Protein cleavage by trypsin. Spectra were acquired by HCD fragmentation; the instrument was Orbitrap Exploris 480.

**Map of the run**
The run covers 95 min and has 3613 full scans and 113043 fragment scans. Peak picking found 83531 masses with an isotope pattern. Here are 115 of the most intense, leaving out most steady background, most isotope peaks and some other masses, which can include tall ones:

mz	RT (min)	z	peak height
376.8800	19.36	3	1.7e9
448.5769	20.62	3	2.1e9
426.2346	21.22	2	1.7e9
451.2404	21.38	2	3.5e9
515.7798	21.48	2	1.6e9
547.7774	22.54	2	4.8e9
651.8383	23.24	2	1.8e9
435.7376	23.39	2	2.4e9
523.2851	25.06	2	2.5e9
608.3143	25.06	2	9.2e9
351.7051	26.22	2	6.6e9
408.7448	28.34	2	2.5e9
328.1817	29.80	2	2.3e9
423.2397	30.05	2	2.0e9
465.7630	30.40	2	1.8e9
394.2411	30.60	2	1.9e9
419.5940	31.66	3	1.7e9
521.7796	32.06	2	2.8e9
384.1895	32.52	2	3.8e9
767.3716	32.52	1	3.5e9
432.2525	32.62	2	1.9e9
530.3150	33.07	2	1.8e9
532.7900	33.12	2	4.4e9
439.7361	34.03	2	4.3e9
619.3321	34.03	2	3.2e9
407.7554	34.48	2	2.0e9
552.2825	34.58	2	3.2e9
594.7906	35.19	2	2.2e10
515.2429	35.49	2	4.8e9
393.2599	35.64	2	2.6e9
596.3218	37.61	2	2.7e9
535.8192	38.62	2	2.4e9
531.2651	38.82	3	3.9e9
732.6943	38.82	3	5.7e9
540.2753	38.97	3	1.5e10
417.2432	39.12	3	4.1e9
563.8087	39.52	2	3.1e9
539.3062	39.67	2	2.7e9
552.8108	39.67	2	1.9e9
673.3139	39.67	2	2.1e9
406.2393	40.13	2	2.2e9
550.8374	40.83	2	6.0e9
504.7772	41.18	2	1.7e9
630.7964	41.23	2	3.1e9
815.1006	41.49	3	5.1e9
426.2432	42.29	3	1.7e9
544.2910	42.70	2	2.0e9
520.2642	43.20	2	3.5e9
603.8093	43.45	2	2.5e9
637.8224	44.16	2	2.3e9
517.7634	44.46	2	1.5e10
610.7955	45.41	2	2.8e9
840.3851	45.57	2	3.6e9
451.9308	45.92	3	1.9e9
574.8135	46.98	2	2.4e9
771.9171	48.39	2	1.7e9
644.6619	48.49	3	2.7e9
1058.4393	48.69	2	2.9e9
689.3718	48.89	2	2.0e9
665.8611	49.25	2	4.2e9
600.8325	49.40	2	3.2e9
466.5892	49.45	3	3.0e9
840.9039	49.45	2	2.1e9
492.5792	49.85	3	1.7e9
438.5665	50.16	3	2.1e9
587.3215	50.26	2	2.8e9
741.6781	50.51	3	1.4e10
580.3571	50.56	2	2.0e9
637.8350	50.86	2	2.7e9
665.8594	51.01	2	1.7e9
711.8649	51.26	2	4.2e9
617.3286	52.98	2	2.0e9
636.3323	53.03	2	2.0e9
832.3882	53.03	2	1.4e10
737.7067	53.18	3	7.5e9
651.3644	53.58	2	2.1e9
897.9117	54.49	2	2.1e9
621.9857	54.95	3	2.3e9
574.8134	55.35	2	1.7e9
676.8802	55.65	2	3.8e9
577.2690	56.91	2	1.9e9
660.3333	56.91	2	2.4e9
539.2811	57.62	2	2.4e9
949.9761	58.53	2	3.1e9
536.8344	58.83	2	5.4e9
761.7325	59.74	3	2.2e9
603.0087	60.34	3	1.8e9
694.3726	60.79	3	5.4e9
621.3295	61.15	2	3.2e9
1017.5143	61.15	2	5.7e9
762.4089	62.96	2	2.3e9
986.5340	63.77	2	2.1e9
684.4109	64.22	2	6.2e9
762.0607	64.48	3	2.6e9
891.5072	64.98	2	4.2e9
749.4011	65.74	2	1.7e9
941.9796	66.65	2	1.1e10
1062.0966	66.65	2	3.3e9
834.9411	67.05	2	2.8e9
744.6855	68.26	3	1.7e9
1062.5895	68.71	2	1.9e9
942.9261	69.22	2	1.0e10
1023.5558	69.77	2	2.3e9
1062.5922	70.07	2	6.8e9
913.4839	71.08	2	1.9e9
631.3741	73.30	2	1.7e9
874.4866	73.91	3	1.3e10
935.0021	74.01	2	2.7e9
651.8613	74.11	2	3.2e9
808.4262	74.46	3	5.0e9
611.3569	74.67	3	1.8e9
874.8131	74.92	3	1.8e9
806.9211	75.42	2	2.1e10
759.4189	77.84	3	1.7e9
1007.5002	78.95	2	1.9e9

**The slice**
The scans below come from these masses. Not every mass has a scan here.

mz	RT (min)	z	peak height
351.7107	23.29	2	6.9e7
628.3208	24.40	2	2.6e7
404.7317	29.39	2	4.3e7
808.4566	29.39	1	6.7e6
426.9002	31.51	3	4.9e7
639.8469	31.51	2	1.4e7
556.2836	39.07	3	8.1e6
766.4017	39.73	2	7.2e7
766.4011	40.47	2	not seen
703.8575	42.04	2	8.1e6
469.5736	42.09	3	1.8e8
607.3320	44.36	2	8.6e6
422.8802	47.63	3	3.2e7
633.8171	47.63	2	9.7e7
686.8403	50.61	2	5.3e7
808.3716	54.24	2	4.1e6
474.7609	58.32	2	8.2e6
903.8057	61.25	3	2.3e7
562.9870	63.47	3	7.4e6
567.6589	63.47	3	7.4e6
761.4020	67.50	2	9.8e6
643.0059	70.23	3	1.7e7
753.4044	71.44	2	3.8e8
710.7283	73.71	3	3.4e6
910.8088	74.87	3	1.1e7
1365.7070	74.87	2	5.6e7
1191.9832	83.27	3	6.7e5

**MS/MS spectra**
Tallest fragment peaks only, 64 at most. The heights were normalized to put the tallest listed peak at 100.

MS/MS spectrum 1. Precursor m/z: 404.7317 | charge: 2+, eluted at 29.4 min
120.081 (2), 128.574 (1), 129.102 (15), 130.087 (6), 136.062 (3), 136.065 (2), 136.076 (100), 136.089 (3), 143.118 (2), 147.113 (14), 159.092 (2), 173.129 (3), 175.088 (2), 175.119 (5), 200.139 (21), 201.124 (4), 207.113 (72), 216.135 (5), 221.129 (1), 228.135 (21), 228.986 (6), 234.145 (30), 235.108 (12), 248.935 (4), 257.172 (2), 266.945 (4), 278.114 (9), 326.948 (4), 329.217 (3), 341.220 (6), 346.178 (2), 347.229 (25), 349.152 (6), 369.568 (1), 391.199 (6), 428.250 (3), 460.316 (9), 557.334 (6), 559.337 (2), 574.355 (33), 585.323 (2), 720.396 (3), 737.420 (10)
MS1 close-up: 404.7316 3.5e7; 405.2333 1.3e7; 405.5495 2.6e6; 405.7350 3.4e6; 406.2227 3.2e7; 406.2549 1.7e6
Leading candidate: AYNILSK
Reliability: 0.99
Assigned peaks: 147.113 y(1); 234.145 y(2); 347.229 y(3); 460.316 y(4); 574.355 y(5); 737.420 y(6); 235.108 b(2); 349.152 b(3); 129.102 y(1)-H2O; 130.087 y(1)-NH3; 216.135 y(2)-H2O; 329.217 y(3)-H2O; 557.334 y(5)-NH3; 720.396 y(6)-NH3; 207.113 a(2); 173.129 internal-LS-CO; 200.139 internal-NI-CO; 201.124 internal-LS; 228.135 internal-NI; 278.114 internal-YN; 341.220 internal-NIL; 391.199 internal-YNI; 428.250 internal-NILS; 136.076 imm. Y

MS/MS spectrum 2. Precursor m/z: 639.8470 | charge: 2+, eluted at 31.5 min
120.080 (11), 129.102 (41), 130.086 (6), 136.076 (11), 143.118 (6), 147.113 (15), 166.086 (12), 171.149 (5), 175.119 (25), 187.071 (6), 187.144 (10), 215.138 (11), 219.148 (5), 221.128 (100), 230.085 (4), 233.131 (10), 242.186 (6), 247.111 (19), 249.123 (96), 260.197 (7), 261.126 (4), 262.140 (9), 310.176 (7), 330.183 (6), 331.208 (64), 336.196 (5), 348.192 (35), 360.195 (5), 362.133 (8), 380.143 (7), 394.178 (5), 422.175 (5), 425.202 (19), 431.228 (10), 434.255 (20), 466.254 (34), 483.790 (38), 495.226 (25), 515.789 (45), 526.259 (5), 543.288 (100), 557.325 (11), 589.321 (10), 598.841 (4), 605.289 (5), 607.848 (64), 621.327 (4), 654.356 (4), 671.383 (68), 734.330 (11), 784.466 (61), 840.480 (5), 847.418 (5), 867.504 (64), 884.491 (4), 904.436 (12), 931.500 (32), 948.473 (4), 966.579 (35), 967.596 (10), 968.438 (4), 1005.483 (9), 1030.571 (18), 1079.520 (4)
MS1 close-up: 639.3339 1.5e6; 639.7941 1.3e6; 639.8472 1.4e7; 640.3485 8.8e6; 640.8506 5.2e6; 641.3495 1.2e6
Leading candidate: TFVM[Oxidation]IKPDGVR
Reliability: 0.99
Assigned peaks: 175.119 y(1); 331.208 y(3); 543.288 y(5); 671.383 y(6); 336.196 y(6)++; 784.466 y(7); 931.500 y(8); 466.254 y(8)++; 1030.571 y(9); 515.789 y(9)++; 589.321 y(10)++; 249.123 b(2); 348.192 b(3); 495.226 b(4); 526.259 y(5)-NH3; 654.356 y(6)-NH3; 867.504 y(8)-CH4SO; 434.255 y(8)-CH4SO++; 483.790 y(9)-CH4SO++; 557.325 y(10)-CH4SO++; 330.183 b(3)-H2O; 431.228 b(4)-CH4SO; 360.195 b(6)-NH3++; 884.491 b(8)-CH4SO; 221.128 a(2); 607.848 precursor-CH4SO++; 233.131 internal-M[Oxidation]I-CO; 242.186 internal-IK; 247.111 internal-VM[Oxidation]; 261.126 internal-M[Oxidation]I; 394.178 internal-FVM[Oxidation]; 120.080 imm. F

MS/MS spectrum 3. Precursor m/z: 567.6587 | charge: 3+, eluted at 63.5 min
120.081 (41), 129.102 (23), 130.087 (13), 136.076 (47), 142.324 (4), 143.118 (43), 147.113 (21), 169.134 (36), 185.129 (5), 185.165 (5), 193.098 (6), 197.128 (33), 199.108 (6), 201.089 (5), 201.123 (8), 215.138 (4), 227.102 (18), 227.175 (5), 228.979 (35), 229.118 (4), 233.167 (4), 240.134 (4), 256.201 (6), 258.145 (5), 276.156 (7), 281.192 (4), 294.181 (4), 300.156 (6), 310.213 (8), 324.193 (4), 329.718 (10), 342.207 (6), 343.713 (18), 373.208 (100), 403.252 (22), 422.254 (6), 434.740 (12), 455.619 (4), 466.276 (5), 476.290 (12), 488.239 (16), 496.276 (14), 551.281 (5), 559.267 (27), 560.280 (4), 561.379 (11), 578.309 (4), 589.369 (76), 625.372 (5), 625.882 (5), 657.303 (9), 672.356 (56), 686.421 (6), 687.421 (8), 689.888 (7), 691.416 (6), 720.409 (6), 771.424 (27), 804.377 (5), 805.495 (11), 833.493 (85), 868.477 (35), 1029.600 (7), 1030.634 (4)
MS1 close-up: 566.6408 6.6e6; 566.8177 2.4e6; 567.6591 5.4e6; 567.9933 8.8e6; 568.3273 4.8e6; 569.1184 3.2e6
Leading candidate: YGLK[Methyl]IPFPVIADPEK
Reliability: 0.85
Assigned peaks: 147.113 y(1); 276.156 y(2); 373.208 y(3); 488.239 y(4); 559.267 y(5); 672.356 y(6); 771.424 y(7); 868.477 y(8); 434.740 y(8)++; 476.290 b(4); 589.369 b(5); 686.421 b(6); 343.713 b(6)++; 833.493 b(7); 1029.600 b(9); 129.102 y(1)-H2O; 130.087 y(1)-NH3; 258.145 y(2)-H2O; 193.098 a(2); 561.379 a(5); 805.495 a(7); 169.134 internal-PV-CO; 185.129 internal-IA; 197.128 internal-PV; 199.108 internal-PE-CO; 227.102 internal-PE; 256.201 internal-LK[Methyl]; 300.156 internal-IAD; 310.213 internal-PVI; 496.276 internal-PVIAD; 625.372 internal-PFPVIA; 120.081 imm. F; 136.076 imm. Y

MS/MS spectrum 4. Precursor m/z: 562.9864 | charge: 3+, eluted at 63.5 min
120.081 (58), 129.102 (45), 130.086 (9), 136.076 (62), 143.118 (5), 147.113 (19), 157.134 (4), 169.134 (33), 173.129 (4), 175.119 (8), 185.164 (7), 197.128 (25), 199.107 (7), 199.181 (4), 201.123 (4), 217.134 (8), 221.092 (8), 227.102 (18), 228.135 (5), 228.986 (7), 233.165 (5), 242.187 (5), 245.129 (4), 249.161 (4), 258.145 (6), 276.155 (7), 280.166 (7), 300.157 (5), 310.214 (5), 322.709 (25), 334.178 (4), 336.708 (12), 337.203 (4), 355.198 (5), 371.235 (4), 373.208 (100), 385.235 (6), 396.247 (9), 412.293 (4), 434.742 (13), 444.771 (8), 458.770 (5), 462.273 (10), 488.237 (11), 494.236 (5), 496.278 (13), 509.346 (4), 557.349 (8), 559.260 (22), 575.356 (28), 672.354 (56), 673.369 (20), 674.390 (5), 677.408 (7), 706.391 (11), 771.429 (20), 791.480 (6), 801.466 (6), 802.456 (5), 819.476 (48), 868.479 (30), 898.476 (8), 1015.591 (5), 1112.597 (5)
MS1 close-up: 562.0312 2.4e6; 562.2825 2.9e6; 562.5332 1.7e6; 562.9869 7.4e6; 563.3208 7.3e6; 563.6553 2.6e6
Against scan 3, this peptide measures about 14.02 Da lighter. Recurring here: scan 3's y(1), y(2), y(3), y(4), y(6), y(7), y(8) and y(8)++. Shifted by that mass, divided by the ion's charge: that scan's b(4) to 462.273, b(5) to 575.356, b(6)++ to 336.708, b(7) to 819.476, b(9) to 1015.591.
Leading candidate: YGLKIPFPVIADPEK
Reliability: 0.99
Assigned peaks: 147.113 y(1); 276.155 y(2); 373.208 y(3); 488.237 y(4); 672.354 y(6); 771.429 y(7); 868.479 y(8); 434.742 y(8)++; 1112.597 y(10); 221.092 b(2); 334.178 b(3); 462.273 b(4); 575.356 b(5); 336.708 b(6)++; 819.476 b(7); 458.770 b(8)++; 1015.591 b(9); 129.102 y(1)-H2O; 130.086 y(1)-NH3; 258.145 y(2)-H2O; 355.198 y(3)-H2O; 557.349 b(5)-H2O; 801.466 b(7)-H2O; 802.456 b(7)-NH3; 791.480 a(7); 169.134 internal-PV-CO; 197.128 internal-PV; 199.107 internal-PE-CO; 217.134 internal-PF-CO; 227.102 internal-PE; 242.187 internal-LK; 245.129 internal-PF; 300.157 internal-IAD; 310.214 internal-PVI; 412.293 internal-GLKI; 496.278 internal-PVIAD; 120.081 imm. F; 136.076 imm. Y

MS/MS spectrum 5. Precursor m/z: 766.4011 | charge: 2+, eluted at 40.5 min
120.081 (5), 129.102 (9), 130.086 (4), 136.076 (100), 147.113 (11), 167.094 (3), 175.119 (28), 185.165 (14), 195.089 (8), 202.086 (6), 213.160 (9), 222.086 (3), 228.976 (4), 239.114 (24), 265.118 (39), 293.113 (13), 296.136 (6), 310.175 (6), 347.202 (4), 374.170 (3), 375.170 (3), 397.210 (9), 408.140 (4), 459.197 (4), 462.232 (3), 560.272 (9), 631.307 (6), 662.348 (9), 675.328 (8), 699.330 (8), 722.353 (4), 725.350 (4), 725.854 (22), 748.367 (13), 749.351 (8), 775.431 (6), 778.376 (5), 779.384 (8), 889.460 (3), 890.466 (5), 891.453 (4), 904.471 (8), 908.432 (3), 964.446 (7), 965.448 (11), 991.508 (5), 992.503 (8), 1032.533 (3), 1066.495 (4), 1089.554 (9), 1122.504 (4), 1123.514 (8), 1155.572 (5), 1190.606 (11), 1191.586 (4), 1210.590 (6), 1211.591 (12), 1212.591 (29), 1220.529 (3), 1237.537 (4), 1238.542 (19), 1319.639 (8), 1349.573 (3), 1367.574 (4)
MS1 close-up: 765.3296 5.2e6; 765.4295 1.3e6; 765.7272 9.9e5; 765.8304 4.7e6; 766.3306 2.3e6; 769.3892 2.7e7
Leading candidate: VLETGQEITVDATR
Reliability: 0.99
Assigned peaks: 175.119 y(1); 347.202 y(3); 462.232 y(4); 662.348 y(6); 775.431 y(7); 904.471 y(8); 1032.533 y(9); 1089.554 y(10); 1190.606 y(11); 1319.639 y(12); 213.160 b(2); 185.165 a(2)

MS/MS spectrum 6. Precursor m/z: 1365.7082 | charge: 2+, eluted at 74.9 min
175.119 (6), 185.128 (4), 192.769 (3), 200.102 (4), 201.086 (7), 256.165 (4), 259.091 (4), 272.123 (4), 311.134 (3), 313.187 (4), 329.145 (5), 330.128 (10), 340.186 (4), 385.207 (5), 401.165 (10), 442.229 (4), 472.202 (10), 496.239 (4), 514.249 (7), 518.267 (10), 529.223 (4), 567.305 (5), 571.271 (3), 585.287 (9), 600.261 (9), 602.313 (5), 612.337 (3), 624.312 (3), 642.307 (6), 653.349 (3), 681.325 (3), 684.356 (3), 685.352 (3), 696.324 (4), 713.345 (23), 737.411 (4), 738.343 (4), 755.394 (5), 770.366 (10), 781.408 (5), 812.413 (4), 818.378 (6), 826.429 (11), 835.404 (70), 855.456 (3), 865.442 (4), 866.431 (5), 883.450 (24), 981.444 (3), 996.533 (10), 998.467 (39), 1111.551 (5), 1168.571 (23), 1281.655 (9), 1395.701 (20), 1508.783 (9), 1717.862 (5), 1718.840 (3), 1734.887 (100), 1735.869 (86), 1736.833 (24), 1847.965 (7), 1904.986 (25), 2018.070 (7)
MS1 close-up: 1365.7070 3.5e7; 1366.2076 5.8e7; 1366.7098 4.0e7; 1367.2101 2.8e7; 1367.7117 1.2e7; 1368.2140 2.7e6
Leading candidate: IAAEEAQLGLPEINLGIYPGYGGTQR
Reliability: 0.99
Assigned peaks: 175.119 y(1); 518.267 y(5); 681.325 y(6); 835.404 y(8); 998.467 y(9); 1111.551 y(10); 1168.571 y(11); 1281.655 y(12); 1395.701 y(13); 1508.783 y(14); 1734.887 y(16); 1847.965 y(17); 1904.986 y(18); 2018.070 y(19); 185.128 b(2); 256.165 b(3); 385.207 b(4); 514.249 b(5); 585.287 b(6); 713.345 b(7); 826.429 b(8); 883.450 b(9); 996.533 b(10); 818.378 y(8)-NH3; 981.444 y(9)-NH3; 1717.862 y(16)-NH3; 496.239 b(5)-H2O; 696.324 b(7)-NH3; 865.442 b(9)-H2O; 866.431 b(9)-NH3; 685.352 a(7); 855.456 a(9); 200.102 internal-AQ; 201.086 internal-AE; 259.091 internal-EE; 272.123 internal-AAE; 311.134 internal-EAQ-H2O; 313.187 internal-AQL; 329.145 internal-EAQ; 330.128 internal-AEE; 340.186 internal-LPE; 401.165 internal-AAEE; 442.229 internal-EAQL

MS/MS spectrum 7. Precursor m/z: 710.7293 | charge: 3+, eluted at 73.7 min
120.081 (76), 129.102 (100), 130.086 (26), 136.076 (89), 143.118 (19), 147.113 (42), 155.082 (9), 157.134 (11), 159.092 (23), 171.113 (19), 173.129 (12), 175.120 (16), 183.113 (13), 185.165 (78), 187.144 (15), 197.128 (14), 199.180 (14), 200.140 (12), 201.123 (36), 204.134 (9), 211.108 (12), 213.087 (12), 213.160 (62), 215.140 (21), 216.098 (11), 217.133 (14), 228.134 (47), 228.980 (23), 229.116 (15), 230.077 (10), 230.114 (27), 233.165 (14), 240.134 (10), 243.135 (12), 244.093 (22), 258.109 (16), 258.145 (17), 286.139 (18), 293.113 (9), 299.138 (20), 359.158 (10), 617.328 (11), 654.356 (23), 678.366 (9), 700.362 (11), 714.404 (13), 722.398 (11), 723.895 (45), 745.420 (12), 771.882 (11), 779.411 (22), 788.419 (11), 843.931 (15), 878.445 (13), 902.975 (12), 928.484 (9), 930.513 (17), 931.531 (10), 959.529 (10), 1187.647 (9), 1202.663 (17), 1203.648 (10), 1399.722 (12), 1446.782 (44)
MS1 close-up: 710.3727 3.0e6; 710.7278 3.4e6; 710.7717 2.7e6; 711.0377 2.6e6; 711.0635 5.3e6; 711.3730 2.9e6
Leading candidate: VLLTQEPFTDDIKQLLEK
Reliability: 0.90
Assigned peaks: 147.113 y(1); 1202.663 y(10); 1446.782 y(12); 723.895 y(12)++; 788.419 y(13)++; 902.975 y(15)++; 213.160 b(2); 129.102 y(1)-H2O; 130.086 y(1)-NH3; 258.145 y(2)-H2O; 779.411 y(13)-H2O++; 843.931 y(14)-NH3++; 185.165 a(2); 359.158 internal-TQE; 120.081 imm. F

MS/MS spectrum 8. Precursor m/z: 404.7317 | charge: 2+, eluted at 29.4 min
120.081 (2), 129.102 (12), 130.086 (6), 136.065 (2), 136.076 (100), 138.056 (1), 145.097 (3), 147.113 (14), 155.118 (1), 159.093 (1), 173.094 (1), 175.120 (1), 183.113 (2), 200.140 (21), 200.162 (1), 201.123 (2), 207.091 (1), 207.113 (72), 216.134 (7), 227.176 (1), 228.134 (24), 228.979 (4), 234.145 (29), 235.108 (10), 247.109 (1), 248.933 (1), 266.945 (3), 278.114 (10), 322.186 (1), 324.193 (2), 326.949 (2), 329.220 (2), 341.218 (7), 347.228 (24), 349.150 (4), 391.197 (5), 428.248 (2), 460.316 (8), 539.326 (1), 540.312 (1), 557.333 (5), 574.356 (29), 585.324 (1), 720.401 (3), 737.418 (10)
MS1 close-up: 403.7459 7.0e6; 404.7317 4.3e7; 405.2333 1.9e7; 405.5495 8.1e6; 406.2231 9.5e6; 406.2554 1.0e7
The same precursor as scan 1 and at about the same time. Recurring here: that scan's b(2), b(3), y(1), y(2), y(3), y(4), y(5) and y(6).
Leading candidate: AYNILSK
Reliability: 0.99
Assigned peaks: 147.113 y(1); 234.145 y(2); 347.228 y(3); 460.316 y(4); 574.356 y(5); 737.418 y(6); 235.108 b(2); 349.150 b(3); 129.102 y(1)-H2O; 130.086 y(1)-NH3; 216.134 y(2)-H2O; 329.220 y(3)-H2O; 557.333 y(5)-NH3; 720.401 y(6)-NH3; 207.113 a(2); 183.113 internal-LS-H2O; 200.140 internal-NI-CO; 201.123 internal-LS; 227.176 internal-IL; 228.134 internal-NI; 278.114 internal-YN; 341.218 internal-NIL; 391.197 internal-YNI; 428.248 internal-NILS; 136.076 imm. Y

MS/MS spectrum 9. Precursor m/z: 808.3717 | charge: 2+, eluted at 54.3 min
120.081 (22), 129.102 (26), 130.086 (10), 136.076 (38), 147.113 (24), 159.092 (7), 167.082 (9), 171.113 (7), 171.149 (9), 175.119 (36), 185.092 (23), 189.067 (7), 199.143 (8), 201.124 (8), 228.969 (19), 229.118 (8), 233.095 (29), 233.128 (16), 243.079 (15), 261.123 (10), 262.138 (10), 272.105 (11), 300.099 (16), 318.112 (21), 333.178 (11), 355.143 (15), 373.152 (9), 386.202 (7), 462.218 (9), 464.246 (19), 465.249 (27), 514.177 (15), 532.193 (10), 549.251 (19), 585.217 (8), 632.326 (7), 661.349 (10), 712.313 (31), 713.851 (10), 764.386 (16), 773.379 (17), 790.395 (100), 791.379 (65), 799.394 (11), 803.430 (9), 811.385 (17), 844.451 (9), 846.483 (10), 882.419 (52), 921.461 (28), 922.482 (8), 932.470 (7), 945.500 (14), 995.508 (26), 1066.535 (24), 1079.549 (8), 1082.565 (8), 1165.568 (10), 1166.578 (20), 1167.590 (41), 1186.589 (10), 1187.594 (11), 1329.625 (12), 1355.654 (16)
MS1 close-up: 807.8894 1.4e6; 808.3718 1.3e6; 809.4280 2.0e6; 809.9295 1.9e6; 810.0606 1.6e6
Leading candidate: EMGMTAIAVYSEADK
Reliability: 0.99
Assigned peaks: 147.113 y(1); 262.138 y(2); 333.178 y(3); 462.218 y(4); 549.251 y(5); 712.313 y(6); 811.385 y(7); 882.419 y(8); 995.508 y(9); 1066.535 y(10); 1167.590 y(11); 1355.654 y(13); 318.112 b(3); 129.102 y(1)-H2O; 130.086 y(1)-NH3; 243.079 b(2)-H2O; 300.099 b(3)-H2O; 532.193 b(5)-H2O; 233.095 a(2); 136.076 imm. Y

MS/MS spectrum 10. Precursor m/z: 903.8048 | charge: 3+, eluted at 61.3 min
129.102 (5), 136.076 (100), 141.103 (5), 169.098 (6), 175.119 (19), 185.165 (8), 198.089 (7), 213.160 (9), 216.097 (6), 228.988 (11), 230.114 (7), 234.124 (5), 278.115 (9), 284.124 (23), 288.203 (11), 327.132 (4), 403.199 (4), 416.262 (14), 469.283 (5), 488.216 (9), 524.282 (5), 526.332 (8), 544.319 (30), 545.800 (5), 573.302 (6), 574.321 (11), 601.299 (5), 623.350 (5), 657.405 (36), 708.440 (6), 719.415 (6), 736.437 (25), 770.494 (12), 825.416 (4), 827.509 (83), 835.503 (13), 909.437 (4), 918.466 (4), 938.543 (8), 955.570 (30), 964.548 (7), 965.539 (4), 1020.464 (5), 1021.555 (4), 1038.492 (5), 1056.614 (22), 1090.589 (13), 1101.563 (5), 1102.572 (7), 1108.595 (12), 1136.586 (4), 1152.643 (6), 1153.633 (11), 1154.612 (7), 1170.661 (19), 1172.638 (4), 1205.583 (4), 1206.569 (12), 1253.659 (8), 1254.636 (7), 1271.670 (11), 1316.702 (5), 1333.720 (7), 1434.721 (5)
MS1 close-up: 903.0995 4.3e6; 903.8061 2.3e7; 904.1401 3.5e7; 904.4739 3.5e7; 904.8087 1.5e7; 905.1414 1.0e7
Leading candidate: VLVNM[Oxidation]NLVEGQYYNTQGLLQQLR
Reliability: 0.99
Assigned peaks: 175.119 y(1); 288.203 y(2); 416.262 y(3); 544.319 y(4); 657.405 y(5); 770.494 y(6); 827.509 y(7); 955.570 y(8); 1056.614 y(9); 1170.661 y(10); 1333.720 y(11); 213.160 b(2); 573.302 b(5); 938.543 y(8)-NH3; 1152.643 y(10)-H2O; 1153.633 y(10)-NH3; 1316.702 y(11)-NH3; 623.350 b(6)-CH4SO; 736.437 b(7)-CH4SO; 835.503 b(8)-CH4SO; 964.548 b(9)-CH4SO; 185.165 a(2); 198.089 internal-NT-H2O; 216.097 internal-NT; 230.114 internal-TQ; 278.115 internal-YN; 327.132 internal-YY; 136.076 imm. Y

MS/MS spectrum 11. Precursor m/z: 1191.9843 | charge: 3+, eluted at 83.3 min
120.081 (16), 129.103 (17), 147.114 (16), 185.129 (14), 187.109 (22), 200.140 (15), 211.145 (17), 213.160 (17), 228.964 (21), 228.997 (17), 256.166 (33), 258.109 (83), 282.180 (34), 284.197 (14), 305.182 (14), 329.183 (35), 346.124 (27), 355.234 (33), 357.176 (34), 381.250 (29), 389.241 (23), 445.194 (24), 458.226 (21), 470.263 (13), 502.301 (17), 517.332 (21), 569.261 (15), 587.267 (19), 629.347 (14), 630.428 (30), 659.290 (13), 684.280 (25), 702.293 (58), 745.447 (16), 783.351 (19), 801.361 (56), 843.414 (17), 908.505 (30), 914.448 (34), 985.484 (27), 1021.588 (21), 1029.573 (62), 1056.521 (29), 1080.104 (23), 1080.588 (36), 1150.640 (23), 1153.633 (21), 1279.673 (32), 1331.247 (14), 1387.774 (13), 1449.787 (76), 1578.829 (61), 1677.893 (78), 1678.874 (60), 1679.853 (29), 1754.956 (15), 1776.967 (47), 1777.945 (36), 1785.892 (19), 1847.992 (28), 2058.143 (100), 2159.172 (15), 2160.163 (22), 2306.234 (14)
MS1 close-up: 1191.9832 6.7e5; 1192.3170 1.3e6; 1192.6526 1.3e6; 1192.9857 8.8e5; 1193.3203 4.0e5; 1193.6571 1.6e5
Leading candidate: AADVTEDVIAALVFTPLAVVEGIEELYDLKLEK
Reliability: 0.90
Assigned peaks: 147.114 y(1); 389.241 y(3); 517.332 y(4); 630.428 y(5); 745.447 y(6); 908.505 y(7); 1021.588 y(8); 1150.640 y(9); 1279.673 y(10); 1449.787 y(12); 1578.829 y(13); 1677.893 y(14); 1776.967 y(15); 1847.992 y(16); 2058.143 y(18); 1029.573 y(18)++; 2159.172 y(19); 1080.104 y(19)++; 2306.234 y(20); 1153.633 y(20)++; 258.109 b(3); 357.176 b(4); 458.226 b(5); 587.267 b(6); 702.293 b(7); 801.361 b(8); 914.448 b(9); 985.484 b(10); 1056.521 b(11); 129.103 y(1)-H2O; 502.301 y(8)-H2O++; 569.261 b(6)-H2O; 684.280 b(7)-H2O; 783.351 b(8)-H2O; 329.183 a(4); 185.129 internal-IA; 211.145 internal-PL; 213.160 internal-VI; 256.166 internal-IAA; 282.180 internal-PLA; 284.197 internal-VIA; 346.124 internal-TED; 355.234 internal-VIAA; 381.250 internal-PLAV; 445.194 internal-DVTE; 120.081 imm. F; 2160.163 y(19) isotope

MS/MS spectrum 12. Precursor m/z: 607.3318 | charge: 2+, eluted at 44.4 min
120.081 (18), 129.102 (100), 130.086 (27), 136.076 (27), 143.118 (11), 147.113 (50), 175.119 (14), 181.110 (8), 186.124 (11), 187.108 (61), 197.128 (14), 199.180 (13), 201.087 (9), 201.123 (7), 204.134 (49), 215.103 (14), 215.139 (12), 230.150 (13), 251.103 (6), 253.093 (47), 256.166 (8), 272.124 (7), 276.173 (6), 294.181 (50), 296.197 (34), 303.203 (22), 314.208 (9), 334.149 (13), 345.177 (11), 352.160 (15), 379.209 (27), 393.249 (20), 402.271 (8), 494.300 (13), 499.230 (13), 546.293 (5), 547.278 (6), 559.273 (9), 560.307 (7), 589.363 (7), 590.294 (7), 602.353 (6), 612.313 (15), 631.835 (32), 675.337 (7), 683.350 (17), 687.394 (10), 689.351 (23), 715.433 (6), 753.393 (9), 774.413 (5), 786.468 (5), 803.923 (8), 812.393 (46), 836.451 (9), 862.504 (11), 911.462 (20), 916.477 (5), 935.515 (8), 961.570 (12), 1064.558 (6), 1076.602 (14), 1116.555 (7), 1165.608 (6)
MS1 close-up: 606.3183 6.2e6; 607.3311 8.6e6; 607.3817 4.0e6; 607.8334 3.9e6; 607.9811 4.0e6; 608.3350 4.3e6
Leading candidate: HDVFLAEVVGK
Reliability: 0.99
Assigned peaks: 147.113 y(1); 204.134 y(2); 303.203 y(3); 402.271 y(4); 602.353 y(6); 715.433 y(7); 862.504 y(8); 961.570 y(9); 1076.602 y(10); 253.093 b(2); 352.160 b(3); 499.230 b(4); 612.313 b(5); 683.350 b(6); 812.393 b(7); 911.462 b(8); 129.102 y(1)-H2O; 130.086 y(1)-NH3; 186.124 y(2)-H2O; 187.108 y(2)-NH3; 334.149 b(3)-H2O; 201.087 internal-AE; 215.103 internal-DV; 256.166 internal-VVG; 120.081 imm. F

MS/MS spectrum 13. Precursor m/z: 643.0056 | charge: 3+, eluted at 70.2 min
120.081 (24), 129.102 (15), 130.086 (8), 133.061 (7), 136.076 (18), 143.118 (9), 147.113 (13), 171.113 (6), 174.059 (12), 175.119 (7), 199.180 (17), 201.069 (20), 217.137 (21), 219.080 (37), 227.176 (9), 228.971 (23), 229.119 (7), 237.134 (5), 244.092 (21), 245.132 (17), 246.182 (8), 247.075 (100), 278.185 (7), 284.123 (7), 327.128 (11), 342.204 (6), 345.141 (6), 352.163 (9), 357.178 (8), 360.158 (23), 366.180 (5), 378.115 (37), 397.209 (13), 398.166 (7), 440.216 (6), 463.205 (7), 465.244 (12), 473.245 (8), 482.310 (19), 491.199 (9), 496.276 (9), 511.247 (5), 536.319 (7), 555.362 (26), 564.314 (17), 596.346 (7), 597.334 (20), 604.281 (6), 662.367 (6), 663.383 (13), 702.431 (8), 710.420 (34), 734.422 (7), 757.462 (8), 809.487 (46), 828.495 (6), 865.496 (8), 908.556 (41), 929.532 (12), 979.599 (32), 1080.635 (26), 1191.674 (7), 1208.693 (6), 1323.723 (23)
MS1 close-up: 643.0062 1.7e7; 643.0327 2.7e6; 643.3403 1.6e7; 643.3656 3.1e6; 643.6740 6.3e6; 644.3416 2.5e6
Leading candidate: MDMLIDQTAVVIDHVVK
Reliability: 0.99
Assigned peaks: 147.113 y(1); 246.182 y(2); 482.310 y(4); 597.334 y(5); 710.420 y(6); 809.487 y(7); 908.556 y(8); 979.599 y(9); 1080.635 y(10); 1208.693 y(11); 1323.723 y(12); 662.367 y(12)++; 247.075 b(2); 378.115 b(3); 491.199 b(4); 604.281 b(5); 129.102 y(1)-H2O; 130.086 y(1)-NH3; 1191.674 y(11)-NH3; 596.346 y(11)-NH3++; 219.080 a(2); 463.205 a(4); 143.118 internal-AV-CO; 171.113 internal-AV; 199.180 internal-LI-CO; 217.137 internal-ML-CO; 227.176 internal-LI; 229.119 internal-ID; 237.134 internal-HV; 244.092 internal-DQ; 245.132 internal-ML; 327.128 internal-DQT-H2O; 342.204 internal-LID; 345.141 internal-DQT; 352.163 internal-DHV; 357.178 internal-IDQ; 360.158 internal-DML; 366.180 internal-IDH; 465.244 internal-VIDH; 473.245 internal-DMLI

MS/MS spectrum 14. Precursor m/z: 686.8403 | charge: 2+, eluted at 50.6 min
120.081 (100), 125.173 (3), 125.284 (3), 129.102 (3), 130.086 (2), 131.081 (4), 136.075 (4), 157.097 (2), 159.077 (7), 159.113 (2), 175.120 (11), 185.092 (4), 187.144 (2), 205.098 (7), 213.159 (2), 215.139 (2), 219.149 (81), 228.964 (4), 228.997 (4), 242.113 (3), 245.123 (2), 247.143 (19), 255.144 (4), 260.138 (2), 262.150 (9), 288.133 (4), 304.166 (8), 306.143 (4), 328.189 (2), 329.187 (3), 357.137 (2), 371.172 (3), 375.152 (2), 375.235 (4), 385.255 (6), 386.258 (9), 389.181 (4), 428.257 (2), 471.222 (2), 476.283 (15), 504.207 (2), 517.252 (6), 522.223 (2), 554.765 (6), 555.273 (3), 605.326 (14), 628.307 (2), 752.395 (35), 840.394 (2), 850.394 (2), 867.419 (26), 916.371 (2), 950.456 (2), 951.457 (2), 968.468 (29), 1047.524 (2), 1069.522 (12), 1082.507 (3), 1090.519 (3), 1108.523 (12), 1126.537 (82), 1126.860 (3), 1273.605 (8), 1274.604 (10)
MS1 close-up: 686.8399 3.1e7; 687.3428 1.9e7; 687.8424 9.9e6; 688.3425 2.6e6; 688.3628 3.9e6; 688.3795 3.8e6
Leading candidate: VFGTTDFETISR
Reliability: 0.99
Assigned peaks: 175.120 y(1); 262.150 y(2); 375.235 y(3); 476.283 y(4); 605.326 y(5); 752.395 y(6); 867.419 y(7); 968.468 y(8); 1069.522 y(9); 1126.537 y(10); 1273.605 y(11); 247.143 b(2); 304.166 b(3); 245.123 y(2)-NH3; 850.394 y(7)-NH3; 950.456 y(8)-H2O; 1108.523 y(10)-H2O; 554.765 y(10)-H2O++; 628.307 y(11)-H2O++; 219.149 a(2); 131.081 internal-GT-CO; 159.077 internal-GT; 187.144 internal-TI-CO; 205.098 internal-FG; 215.139 internal-TI; 288.133 internal-FGT-H2O; 306.143 internal-FGT; 375.152 internal-GTTD; 120.081 imm. F; 951.457 y(8)-H2O isotope; 1274.604 y(11) isotope

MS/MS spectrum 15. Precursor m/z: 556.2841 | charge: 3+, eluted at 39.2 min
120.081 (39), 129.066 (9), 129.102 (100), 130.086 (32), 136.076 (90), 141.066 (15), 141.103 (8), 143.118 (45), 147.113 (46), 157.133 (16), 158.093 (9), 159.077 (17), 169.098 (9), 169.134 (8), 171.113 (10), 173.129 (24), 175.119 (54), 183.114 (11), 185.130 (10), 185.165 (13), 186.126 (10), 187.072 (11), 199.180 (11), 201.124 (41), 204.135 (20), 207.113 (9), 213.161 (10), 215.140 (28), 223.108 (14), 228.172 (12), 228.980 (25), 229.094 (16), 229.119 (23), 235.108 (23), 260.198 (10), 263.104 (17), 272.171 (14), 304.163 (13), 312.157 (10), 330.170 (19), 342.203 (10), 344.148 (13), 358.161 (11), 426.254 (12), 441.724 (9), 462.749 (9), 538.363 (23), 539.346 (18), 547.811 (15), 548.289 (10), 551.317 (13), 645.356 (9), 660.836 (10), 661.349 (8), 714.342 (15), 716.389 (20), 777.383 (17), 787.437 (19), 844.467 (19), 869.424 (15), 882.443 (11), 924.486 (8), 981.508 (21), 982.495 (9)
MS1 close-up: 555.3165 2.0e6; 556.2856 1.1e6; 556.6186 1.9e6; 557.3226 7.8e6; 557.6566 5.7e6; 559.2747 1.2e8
Leading candidate: ISEQDLGHAALVEER
Reliability: 0.99
Assigned peaks: 175.119 y(1); 304.163 y(2); 645.356 y(5); 716.389 y(6); 787.437 y(7); 924.486 y(8); 462.749 y(8)++; 981.508 y(9); 547.811 y(10)++; 777.383 y(14)++; 201.124 b(2); 330.170 b(3); 158.093 y(1)-NH3; 660.836 y(12)-NH3++; 183.114 b(2)-H2O; 312.157 b(3)-H2O; 173.129 a(2); 342.203 internal-LVE; 358.161 internal-VEE

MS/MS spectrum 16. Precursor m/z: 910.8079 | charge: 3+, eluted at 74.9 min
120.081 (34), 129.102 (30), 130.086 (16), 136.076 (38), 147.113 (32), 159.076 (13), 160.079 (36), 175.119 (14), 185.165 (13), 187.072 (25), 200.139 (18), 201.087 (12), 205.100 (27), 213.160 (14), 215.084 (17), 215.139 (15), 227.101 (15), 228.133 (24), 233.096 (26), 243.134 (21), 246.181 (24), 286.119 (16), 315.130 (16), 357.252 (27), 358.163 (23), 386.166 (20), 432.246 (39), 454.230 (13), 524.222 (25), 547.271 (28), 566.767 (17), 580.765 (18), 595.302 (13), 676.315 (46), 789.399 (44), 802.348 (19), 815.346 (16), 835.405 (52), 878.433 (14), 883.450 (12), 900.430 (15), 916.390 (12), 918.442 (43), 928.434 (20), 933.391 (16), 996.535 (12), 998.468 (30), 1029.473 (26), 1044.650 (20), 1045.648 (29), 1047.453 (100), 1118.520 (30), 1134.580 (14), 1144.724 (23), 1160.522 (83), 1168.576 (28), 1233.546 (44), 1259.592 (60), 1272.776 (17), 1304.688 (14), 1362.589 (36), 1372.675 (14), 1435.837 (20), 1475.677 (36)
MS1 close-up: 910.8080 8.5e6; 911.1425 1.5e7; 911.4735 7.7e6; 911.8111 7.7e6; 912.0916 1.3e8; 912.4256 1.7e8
Same neutral mass as scan 6, in a different charge state and at about the same time. The peaks in common include scan 6's b(9), b(10), y(1), y(8), y(9) and y(11).
Leading candidate: IAAEEAQLGLPEINLGIYPGYGGTQR
Reliability: 0.60
Assigned peaks: 175.119 y(1); 835.405 y(8); 998.468 y(9); 1168.576 y(11); 883.450 b(9); 996.535 b(10); 547.271 y(10)-H2O++; 136.076 imm. Y

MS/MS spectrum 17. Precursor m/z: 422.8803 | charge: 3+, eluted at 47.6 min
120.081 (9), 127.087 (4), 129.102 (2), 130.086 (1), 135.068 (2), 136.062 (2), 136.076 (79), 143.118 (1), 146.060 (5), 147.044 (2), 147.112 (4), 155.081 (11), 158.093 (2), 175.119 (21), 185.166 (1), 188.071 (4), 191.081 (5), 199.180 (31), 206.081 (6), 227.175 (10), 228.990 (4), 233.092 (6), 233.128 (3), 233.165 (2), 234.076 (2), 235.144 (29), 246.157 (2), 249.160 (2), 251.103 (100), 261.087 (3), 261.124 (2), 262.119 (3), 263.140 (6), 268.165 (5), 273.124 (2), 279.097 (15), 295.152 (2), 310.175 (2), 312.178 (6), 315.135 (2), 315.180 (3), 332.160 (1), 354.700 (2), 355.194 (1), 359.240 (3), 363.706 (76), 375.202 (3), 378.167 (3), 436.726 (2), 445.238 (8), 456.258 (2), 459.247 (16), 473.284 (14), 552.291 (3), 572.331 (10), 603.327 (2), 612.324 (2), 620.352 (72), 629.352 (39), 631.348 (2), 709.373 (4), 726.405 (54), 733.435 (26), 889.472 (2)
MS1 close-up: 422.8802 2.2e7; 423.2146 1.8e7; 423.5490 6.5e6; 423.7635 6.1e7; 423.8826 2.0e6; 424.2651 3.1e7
Leading candidate: DYVYPGLFHR
Reliability: 0.99
Assigned peaks: 175.119 y(1); 312.178 y(2); 459.247 y(3); 572.331 y(4); 629.352 y(5); 315.180 y(5)++; 726.405 y(6); 363.706 y(6)++; 889.472 y(7); 445.238 y(7)++; 279.097 b(2); 378.167 b(3); 158.093 y(1)-NH3; 295.152 y(2)-NH3; 612.324 y(5)-NH3; 709.373 y(6)-NH3; 355.194 y(6)-NH3++; 436.726 y(7)-NH3++; 261.087 b(2)-H2O; 251.103 a(2); 127.087 internal-PG-CO; 155.081 internal-PG; 233.128 internal-YP-CO; 235.144 internal-YV-CO; 261.124 internal-YP; 263.140 internal-YV; 268.165 internal-PGL; 552.291 internal-PGLFH; 120.081 imm. F; 136.076 imm. Y

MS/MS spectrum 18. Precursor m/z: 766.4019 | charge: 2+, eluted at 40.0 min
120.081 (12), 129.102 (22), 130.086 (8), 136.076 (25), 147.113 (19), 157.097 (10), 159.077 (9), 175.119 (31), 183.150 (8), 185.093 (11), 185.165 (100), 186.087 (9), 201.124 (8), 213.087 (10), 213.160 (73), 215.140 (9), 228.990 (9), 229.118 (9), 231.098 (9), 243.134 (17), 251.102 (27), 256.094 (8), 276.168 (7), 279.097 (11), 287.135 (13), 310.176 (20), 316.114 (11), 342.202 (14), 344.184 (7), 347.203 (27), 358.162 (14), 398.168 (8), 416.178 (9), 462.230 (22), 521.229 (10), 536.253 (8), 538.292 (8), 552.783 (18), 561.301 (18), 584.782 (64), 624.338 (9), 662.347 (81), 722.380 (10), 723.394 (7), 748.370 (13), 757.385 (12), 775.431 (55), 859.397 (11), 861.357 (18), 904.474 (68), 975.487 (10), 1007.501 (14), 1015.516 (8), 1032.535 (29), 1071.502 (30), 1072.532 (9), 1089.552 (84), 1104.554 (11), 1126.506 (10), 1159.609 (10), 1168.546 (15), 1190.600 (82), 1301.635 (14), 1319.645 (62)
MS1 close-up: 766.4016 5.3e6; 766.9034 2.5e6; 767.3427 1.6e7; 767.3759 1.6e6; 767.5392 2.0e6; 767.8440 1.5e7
The same precursor as scan 5 and at about the same time. The peaks in common include scan 5's y(4), y(6), y(7), y(8), y(9), y(10), y(11) and y(12).
Leading candidate: VLETGQEITVDATR
Reliability: 0.99
Assigned peaks: 175.119 y(1); 276.168 y(2); 347.203 y(3); 462.230 y(4); 561.301 y(5); 662.347 y(6); 775.431 y(7); 904.474 y(8); 1032.535 y(9); 1089.552 y(10); 1190.600 y(11); 1319.645 y(12); 213.160 b(2); 342.202 b(3); 1072.532 y(10)-NH3; 1301.635 y(12)-H2O; 185.165 a(2); 159.077 internal-TG; 186.087 internal-GQ; 201.124 internal-TV; 213.087 internal-ET-H2O; 215.140 internal-IT; 231.098 internal-ET; 243.134 internal-LE; 287.135 internal-TGQ; 344.184 internal-LET; 416.178 internal-ETGQ

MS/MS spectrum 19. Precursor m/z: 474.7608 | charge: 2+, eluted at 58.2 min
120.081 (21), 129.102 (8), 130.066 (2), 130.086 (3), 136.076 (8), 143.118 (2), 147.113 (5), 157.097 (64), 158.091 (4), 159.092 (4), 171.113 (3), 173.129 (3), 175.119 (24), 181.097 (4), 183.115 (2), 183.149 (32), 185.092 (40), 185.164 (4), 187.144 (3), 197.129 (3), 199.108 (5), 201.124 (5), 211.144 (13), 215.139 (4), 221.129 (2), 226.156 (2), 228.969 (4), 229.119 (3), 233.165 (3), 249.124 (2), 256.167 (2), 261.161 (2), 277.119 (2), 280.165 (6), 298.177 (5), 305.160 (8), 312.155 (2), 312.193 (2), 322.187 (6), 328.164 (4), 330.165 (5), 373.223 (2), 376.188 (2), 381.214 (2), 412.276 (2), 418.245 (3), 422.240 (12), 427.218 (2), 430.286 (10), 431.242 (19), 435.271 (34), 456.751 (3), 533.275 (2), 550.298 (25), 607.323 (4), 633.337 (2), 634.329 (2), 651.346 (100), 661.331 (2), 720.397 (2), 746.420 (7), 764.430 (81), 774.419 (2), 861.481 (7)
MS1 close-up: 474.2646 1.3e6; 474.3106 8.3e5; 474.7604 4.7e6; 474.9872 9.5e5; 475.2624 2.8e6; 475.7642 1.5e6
Leading candidate: SPLTDLFR
Reliability: 0.99
Assigned peaks: 175.119 y(1); 322.187 y(2); 435.271 y(3); 550.298 y(4); 651.346 y(5); 764.430 y(6); 861.481 y(7); 431.242 y(7)++; 185.092 b(2); 298.177 b(3); 158.091 y(1)-NH3; 305.160 y(2)-NH3; 418.245 y(3)-NH3; 533.275 y(4)-NH3; 633.337 y(5)-H2O; 746.420 y(6)-H2O; 422.240 y(7)-H2O++; 280.165 b(3)-H2O; 381.214 b(4)-H2O; 157.097 a(2); 183.149 internal-PL-CO; 187.144 internal-LT-CO; 197.129 internal-LT-H2O; 201.124 internal-DL-CO; 211.144 internal-PL; 215.139 internal-LT; 229.119 internal-DL; 233.165 internal-LF-CO; 261.161 internal-LF; 312.155 internal-LTD-H2O; 312.193 internal-PLT; 330.165 internal-LTD; 376.188 internal-DLF; 427.218 internal-PLTD; 120.081 imm. F

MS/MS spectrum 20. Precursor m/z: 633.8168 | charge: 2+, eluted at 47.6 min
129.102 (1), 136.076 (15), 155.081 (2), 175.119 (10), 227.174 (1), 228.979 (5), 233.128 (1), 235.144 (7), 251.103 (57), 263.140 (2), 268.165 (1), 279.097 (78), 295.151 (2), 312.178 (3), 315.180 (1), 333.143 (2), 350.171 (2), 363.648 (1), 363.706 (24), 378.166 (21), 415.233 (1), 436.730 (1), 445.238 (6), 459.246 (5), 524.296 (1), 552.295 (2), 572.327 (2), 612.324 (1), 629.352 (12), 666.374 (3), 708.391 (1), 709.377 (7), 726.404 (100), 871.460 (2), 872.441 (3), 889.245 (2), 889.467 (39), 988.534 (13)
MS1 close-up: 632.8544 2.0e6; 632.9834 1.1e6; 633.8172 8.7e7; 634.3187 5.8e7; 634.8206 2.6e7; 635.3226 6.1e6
The same neutral mass as scan 17, at another charge and at about the same time. Recurring here: that scan's y(3), y(4), y(5), y(5)++, y(6), y(6)++, y(7) and y(7)++.
Leading candidate: DYVYPGLFHR
Reliability: 0.99
Assigned peaks: 175.119 y(1); 312.178 y(2); 459.246 y(3); 572.327 y(4); 629.352 y(5); 315.180 y(5)++; 726.404 y(6); 363.706 y(6)++; 889.467 y(7); 445.238 y(7)++; 988.534 y(8); 279.097 b(2); 378.166 b(3); 295.151 y(2)-NH3; 612.324 y(5)-NH3; 709.377 y(6)-NH3; 872.441 y(7)-NH3; 251.103 a(2); 350.171 a(3); 155.081 internal-PG; 235.144 internal-YV-CO; 263.140 internal-YV; 268.165 internal-PGL; 415.233 internal-PGLF; 552.295 internal-PGLFH; 136.076 imm. Y

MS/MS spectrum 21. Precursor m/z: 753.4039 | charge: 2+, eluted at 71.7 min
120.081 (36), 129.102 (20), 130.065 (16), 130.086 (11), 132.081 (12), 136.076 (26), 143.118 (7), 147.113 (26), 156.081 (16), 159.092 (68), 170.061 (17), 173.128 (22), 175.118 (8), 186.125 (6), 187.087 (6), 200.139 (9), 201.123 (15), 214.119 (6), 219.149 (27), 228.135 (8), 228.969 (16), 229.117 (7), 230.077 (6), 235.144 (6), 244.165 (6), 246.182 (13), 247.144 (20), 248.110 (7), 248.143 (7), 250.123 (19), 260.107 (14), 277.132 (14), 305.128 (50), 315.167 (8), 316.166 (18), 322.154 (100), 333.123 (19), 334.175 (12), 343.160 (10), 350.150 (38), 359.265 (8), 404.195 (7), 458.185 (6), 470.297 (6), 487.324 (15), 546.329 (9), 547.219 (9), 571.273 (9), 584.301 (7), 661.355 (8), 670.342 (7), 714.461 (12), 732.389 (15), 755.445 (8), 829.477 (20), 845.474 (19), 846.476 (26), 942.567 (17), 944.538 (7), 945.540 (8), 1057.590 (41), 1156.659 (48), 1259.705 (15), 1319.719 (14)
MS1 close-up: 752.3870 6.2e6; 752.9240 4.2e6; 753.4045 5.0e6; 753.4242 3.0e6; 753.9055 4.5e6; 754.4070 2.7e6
Leading candidate: WYVDLDNIQIVK
Reliability: 0.99
Assigned peaks: 147.113 y(1); 246.182 y(2); 359.265 y(3); 487.324 y(4); 829.477 y(7); 942.567 y(8); 1057.590 y(9); 1156.659 y(10); 1319.719 y(11); 350.150 b(2); 129.102 y(1)-H2O; 130.086 y(1)-NH3; 470.297 y(4)-NH3; 322.154 a(2); 200.139 internal-NI-CO; 201.123 internal-DL-CO; 228.135 internal-NI; 229.117 internal-DL; 230.077 internal-DN; 343.160 internal-LDN; 458.185 internal-DLDN; 136.076 imm. Y; 159.092 imm. W

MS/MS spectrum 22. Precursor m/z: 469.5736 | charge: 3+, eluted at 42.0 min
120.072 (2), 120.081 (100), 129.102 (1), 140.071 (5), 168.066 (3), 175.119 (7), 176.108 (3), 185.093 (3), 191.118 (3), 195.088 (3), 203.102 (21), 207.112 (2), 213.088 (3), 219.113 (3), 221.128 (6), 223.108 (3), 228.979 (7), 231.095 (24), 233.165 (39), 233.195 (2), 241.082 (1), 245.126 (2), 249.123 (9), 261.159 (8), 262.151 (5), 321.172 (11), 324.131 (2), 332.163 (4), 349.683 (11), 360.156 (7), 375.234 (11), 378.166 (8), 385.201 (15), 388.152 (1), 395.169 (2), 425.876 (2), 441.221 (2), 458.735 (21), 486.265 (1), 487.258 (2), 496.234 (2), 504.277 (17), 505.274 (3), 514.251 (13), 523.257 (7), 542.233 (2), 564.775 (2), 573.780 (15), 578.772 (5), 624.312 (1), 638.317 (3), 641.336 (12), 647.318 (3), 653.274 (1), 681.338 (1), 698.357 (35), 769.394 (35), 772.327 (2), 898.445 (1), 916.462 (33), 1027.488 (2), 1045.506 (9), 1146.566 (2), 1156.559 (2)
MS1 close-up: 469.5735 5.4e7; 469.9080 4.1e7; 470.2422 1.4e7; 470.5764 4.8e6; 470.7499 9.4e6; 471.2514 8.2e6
Leading candidate: LFTEFAGHELSR
Reliability: 0.99
Assigned peaks: 175.119 y(1); 262.151 y(2); 375.234 y(3); 504.277 y(4); 641.336 y(5); 321.172 y(5)++; 698.357 y(6); 349.683 y(6)++; 769.394 y(7); 385.201 y(7)++; 916.462 y(8); 458.735 y(8)++; 1045.506 y(9); 523.257 y(9)++; 573.780 y(10)++; 647.318 y(11)++; 261.159 b(2); 638.317 b(5); 245.126 y(2)-NH3; 486.265 y(4)-H2O; 624.312 y(5)-NH3; 898.445 y(8)-H2O; 1027.488 y(9)-H2O; 514.251 y(9)-H2O++; 564.775 y(10)-H2O++; 233.165 a(2); 191.118 internal-FA-CO; 195.088 internal-GH; 219.113 internal-FA; 221.128 internal-FT-CO; 249.123 internal-FT; 324.131 internal-GHE; 360.156 internal-FTE-H2O; 378.166 internal-FTE; 395.169 internal-AGHE; 120.081 imm. F

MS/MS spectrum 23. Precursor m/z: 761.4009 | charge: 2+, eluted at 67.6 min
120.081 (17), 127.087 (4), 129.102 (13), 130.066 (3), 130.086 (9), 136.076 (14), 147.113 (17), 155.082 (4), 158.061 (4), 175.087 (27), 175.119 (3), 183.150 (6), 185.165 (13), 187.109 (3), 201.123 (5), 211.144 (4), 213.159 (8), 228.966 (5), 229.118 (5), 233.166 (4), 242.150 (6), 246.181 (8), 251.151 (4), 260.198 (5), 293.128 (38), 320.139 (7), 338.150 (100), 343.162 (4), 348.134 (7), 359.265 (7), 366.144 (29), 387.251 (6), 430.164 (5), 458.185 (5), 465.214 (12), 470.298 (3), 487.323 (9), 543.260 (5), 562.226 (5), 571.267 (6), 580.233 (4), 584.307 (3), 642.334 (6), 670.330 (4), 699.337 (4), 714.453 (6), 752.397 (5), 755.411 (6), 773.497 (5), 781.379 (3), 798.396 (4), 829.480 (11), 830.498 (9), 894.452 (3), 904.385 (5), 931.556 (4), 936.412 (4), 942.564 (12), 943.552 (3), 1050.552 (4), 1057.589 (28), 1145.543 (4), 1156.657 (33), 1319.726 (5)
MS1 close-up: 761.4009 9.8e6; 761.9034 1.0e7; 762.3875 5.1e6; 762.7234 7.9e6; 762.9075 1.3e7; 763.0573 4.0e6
Relative to scan 21, the neutral mass is about 15.99 Da heavier. Shared peaks include scan 21's y(2), y(3), y(4), y(7), y(8), y(9), y(10) and y(11). Moved by the same mass: that scan's b(2) to 366.144.
Leading candidate: W[Oxidation]YVDLDNIQIVK
Reliability: 0.90
Assigned peaks: 147.113 y(1); 246.181 y(2); 359.265 y(3); 487.323 y(4); 714.453 y(6); 829.480 y(7); 942.564 y(8); 1057.589 y(9); 1156.657 y(10); 1319.726 y(11); 366.144 b(2); 465.214 b(3); 129.102 y(1)-H2O; 130.086 y(1)-NH3; 470.298 y(4)-NH3; 348.134 b(2)-H2O; 562.226 b(4)-H2O; 904.385 b(7)-H2O; 175.087 a(1); 338.150 a(2); 752.397 precursor-H2O++; 185.165 internal-IV-CO; 201.123 internal-DL-CO; 213.159 internal-IV; 229.118 internal-DL; 242.150 internal-IQ; 343.162 internal-LDN; 458.185 internal-DLDN; 136.076 imm. Y

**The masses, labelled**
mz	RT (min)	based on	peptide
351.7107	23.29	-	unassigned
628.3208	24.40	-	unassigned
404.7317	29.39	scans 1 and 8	AYNILSK
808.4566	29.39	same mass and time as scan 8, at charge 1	AYNILSK
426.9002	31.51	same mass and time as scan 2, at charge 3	TFVM[Oxidation]IKPDGVR
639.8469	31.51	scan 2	TFVM[Oxidation]IKPDGVR
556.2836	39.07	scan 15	ISEQDLGHAALVEER
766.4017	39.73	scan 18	VLETGQEITVDATR
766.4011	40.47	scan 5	VLETGQEITVDATR
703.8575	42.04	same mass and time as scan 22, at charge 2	LFTEFAGHELSR
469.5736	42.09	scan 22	LFTEFAGHELSR
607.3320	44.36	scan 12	HDVFLAEVVGK
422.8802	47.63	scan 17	DYVYPGLFHR
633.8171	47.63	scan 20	DYVYPGLFHR
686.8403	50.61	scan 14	VFGTTDFETISR
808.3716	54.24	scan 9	EMGMTAIAVYSEADK
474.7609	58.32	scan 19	SPLTDLFR
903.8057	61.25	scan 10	VLVNM[Oxidation]NLVEGQYYNTQGLLQQLR
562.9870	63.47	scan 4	YGLKIPFPVIADPEK
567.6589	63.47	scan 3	YGLK[Methyl]IPFPVIADPEK
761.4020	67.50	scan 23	W[Oxidation]YVDLDNIQIVK
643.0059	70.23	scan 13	MDMLIDQTAVVIDHVVK
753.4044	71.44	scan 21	WYVDLDNIQIVK
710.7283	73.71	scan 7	VLLTQEPFTDDIKQLLEK
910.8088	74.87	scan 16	IAAEEAQLGLPEINLGIYPGYGGTQR (uncertain)
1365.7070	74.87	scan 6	IAAEEAQLGLPEINLGIYPGYGGTQR
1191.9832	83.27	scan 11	AADVTEDVIAALVFTPLAVVEGIEELYDLKLEK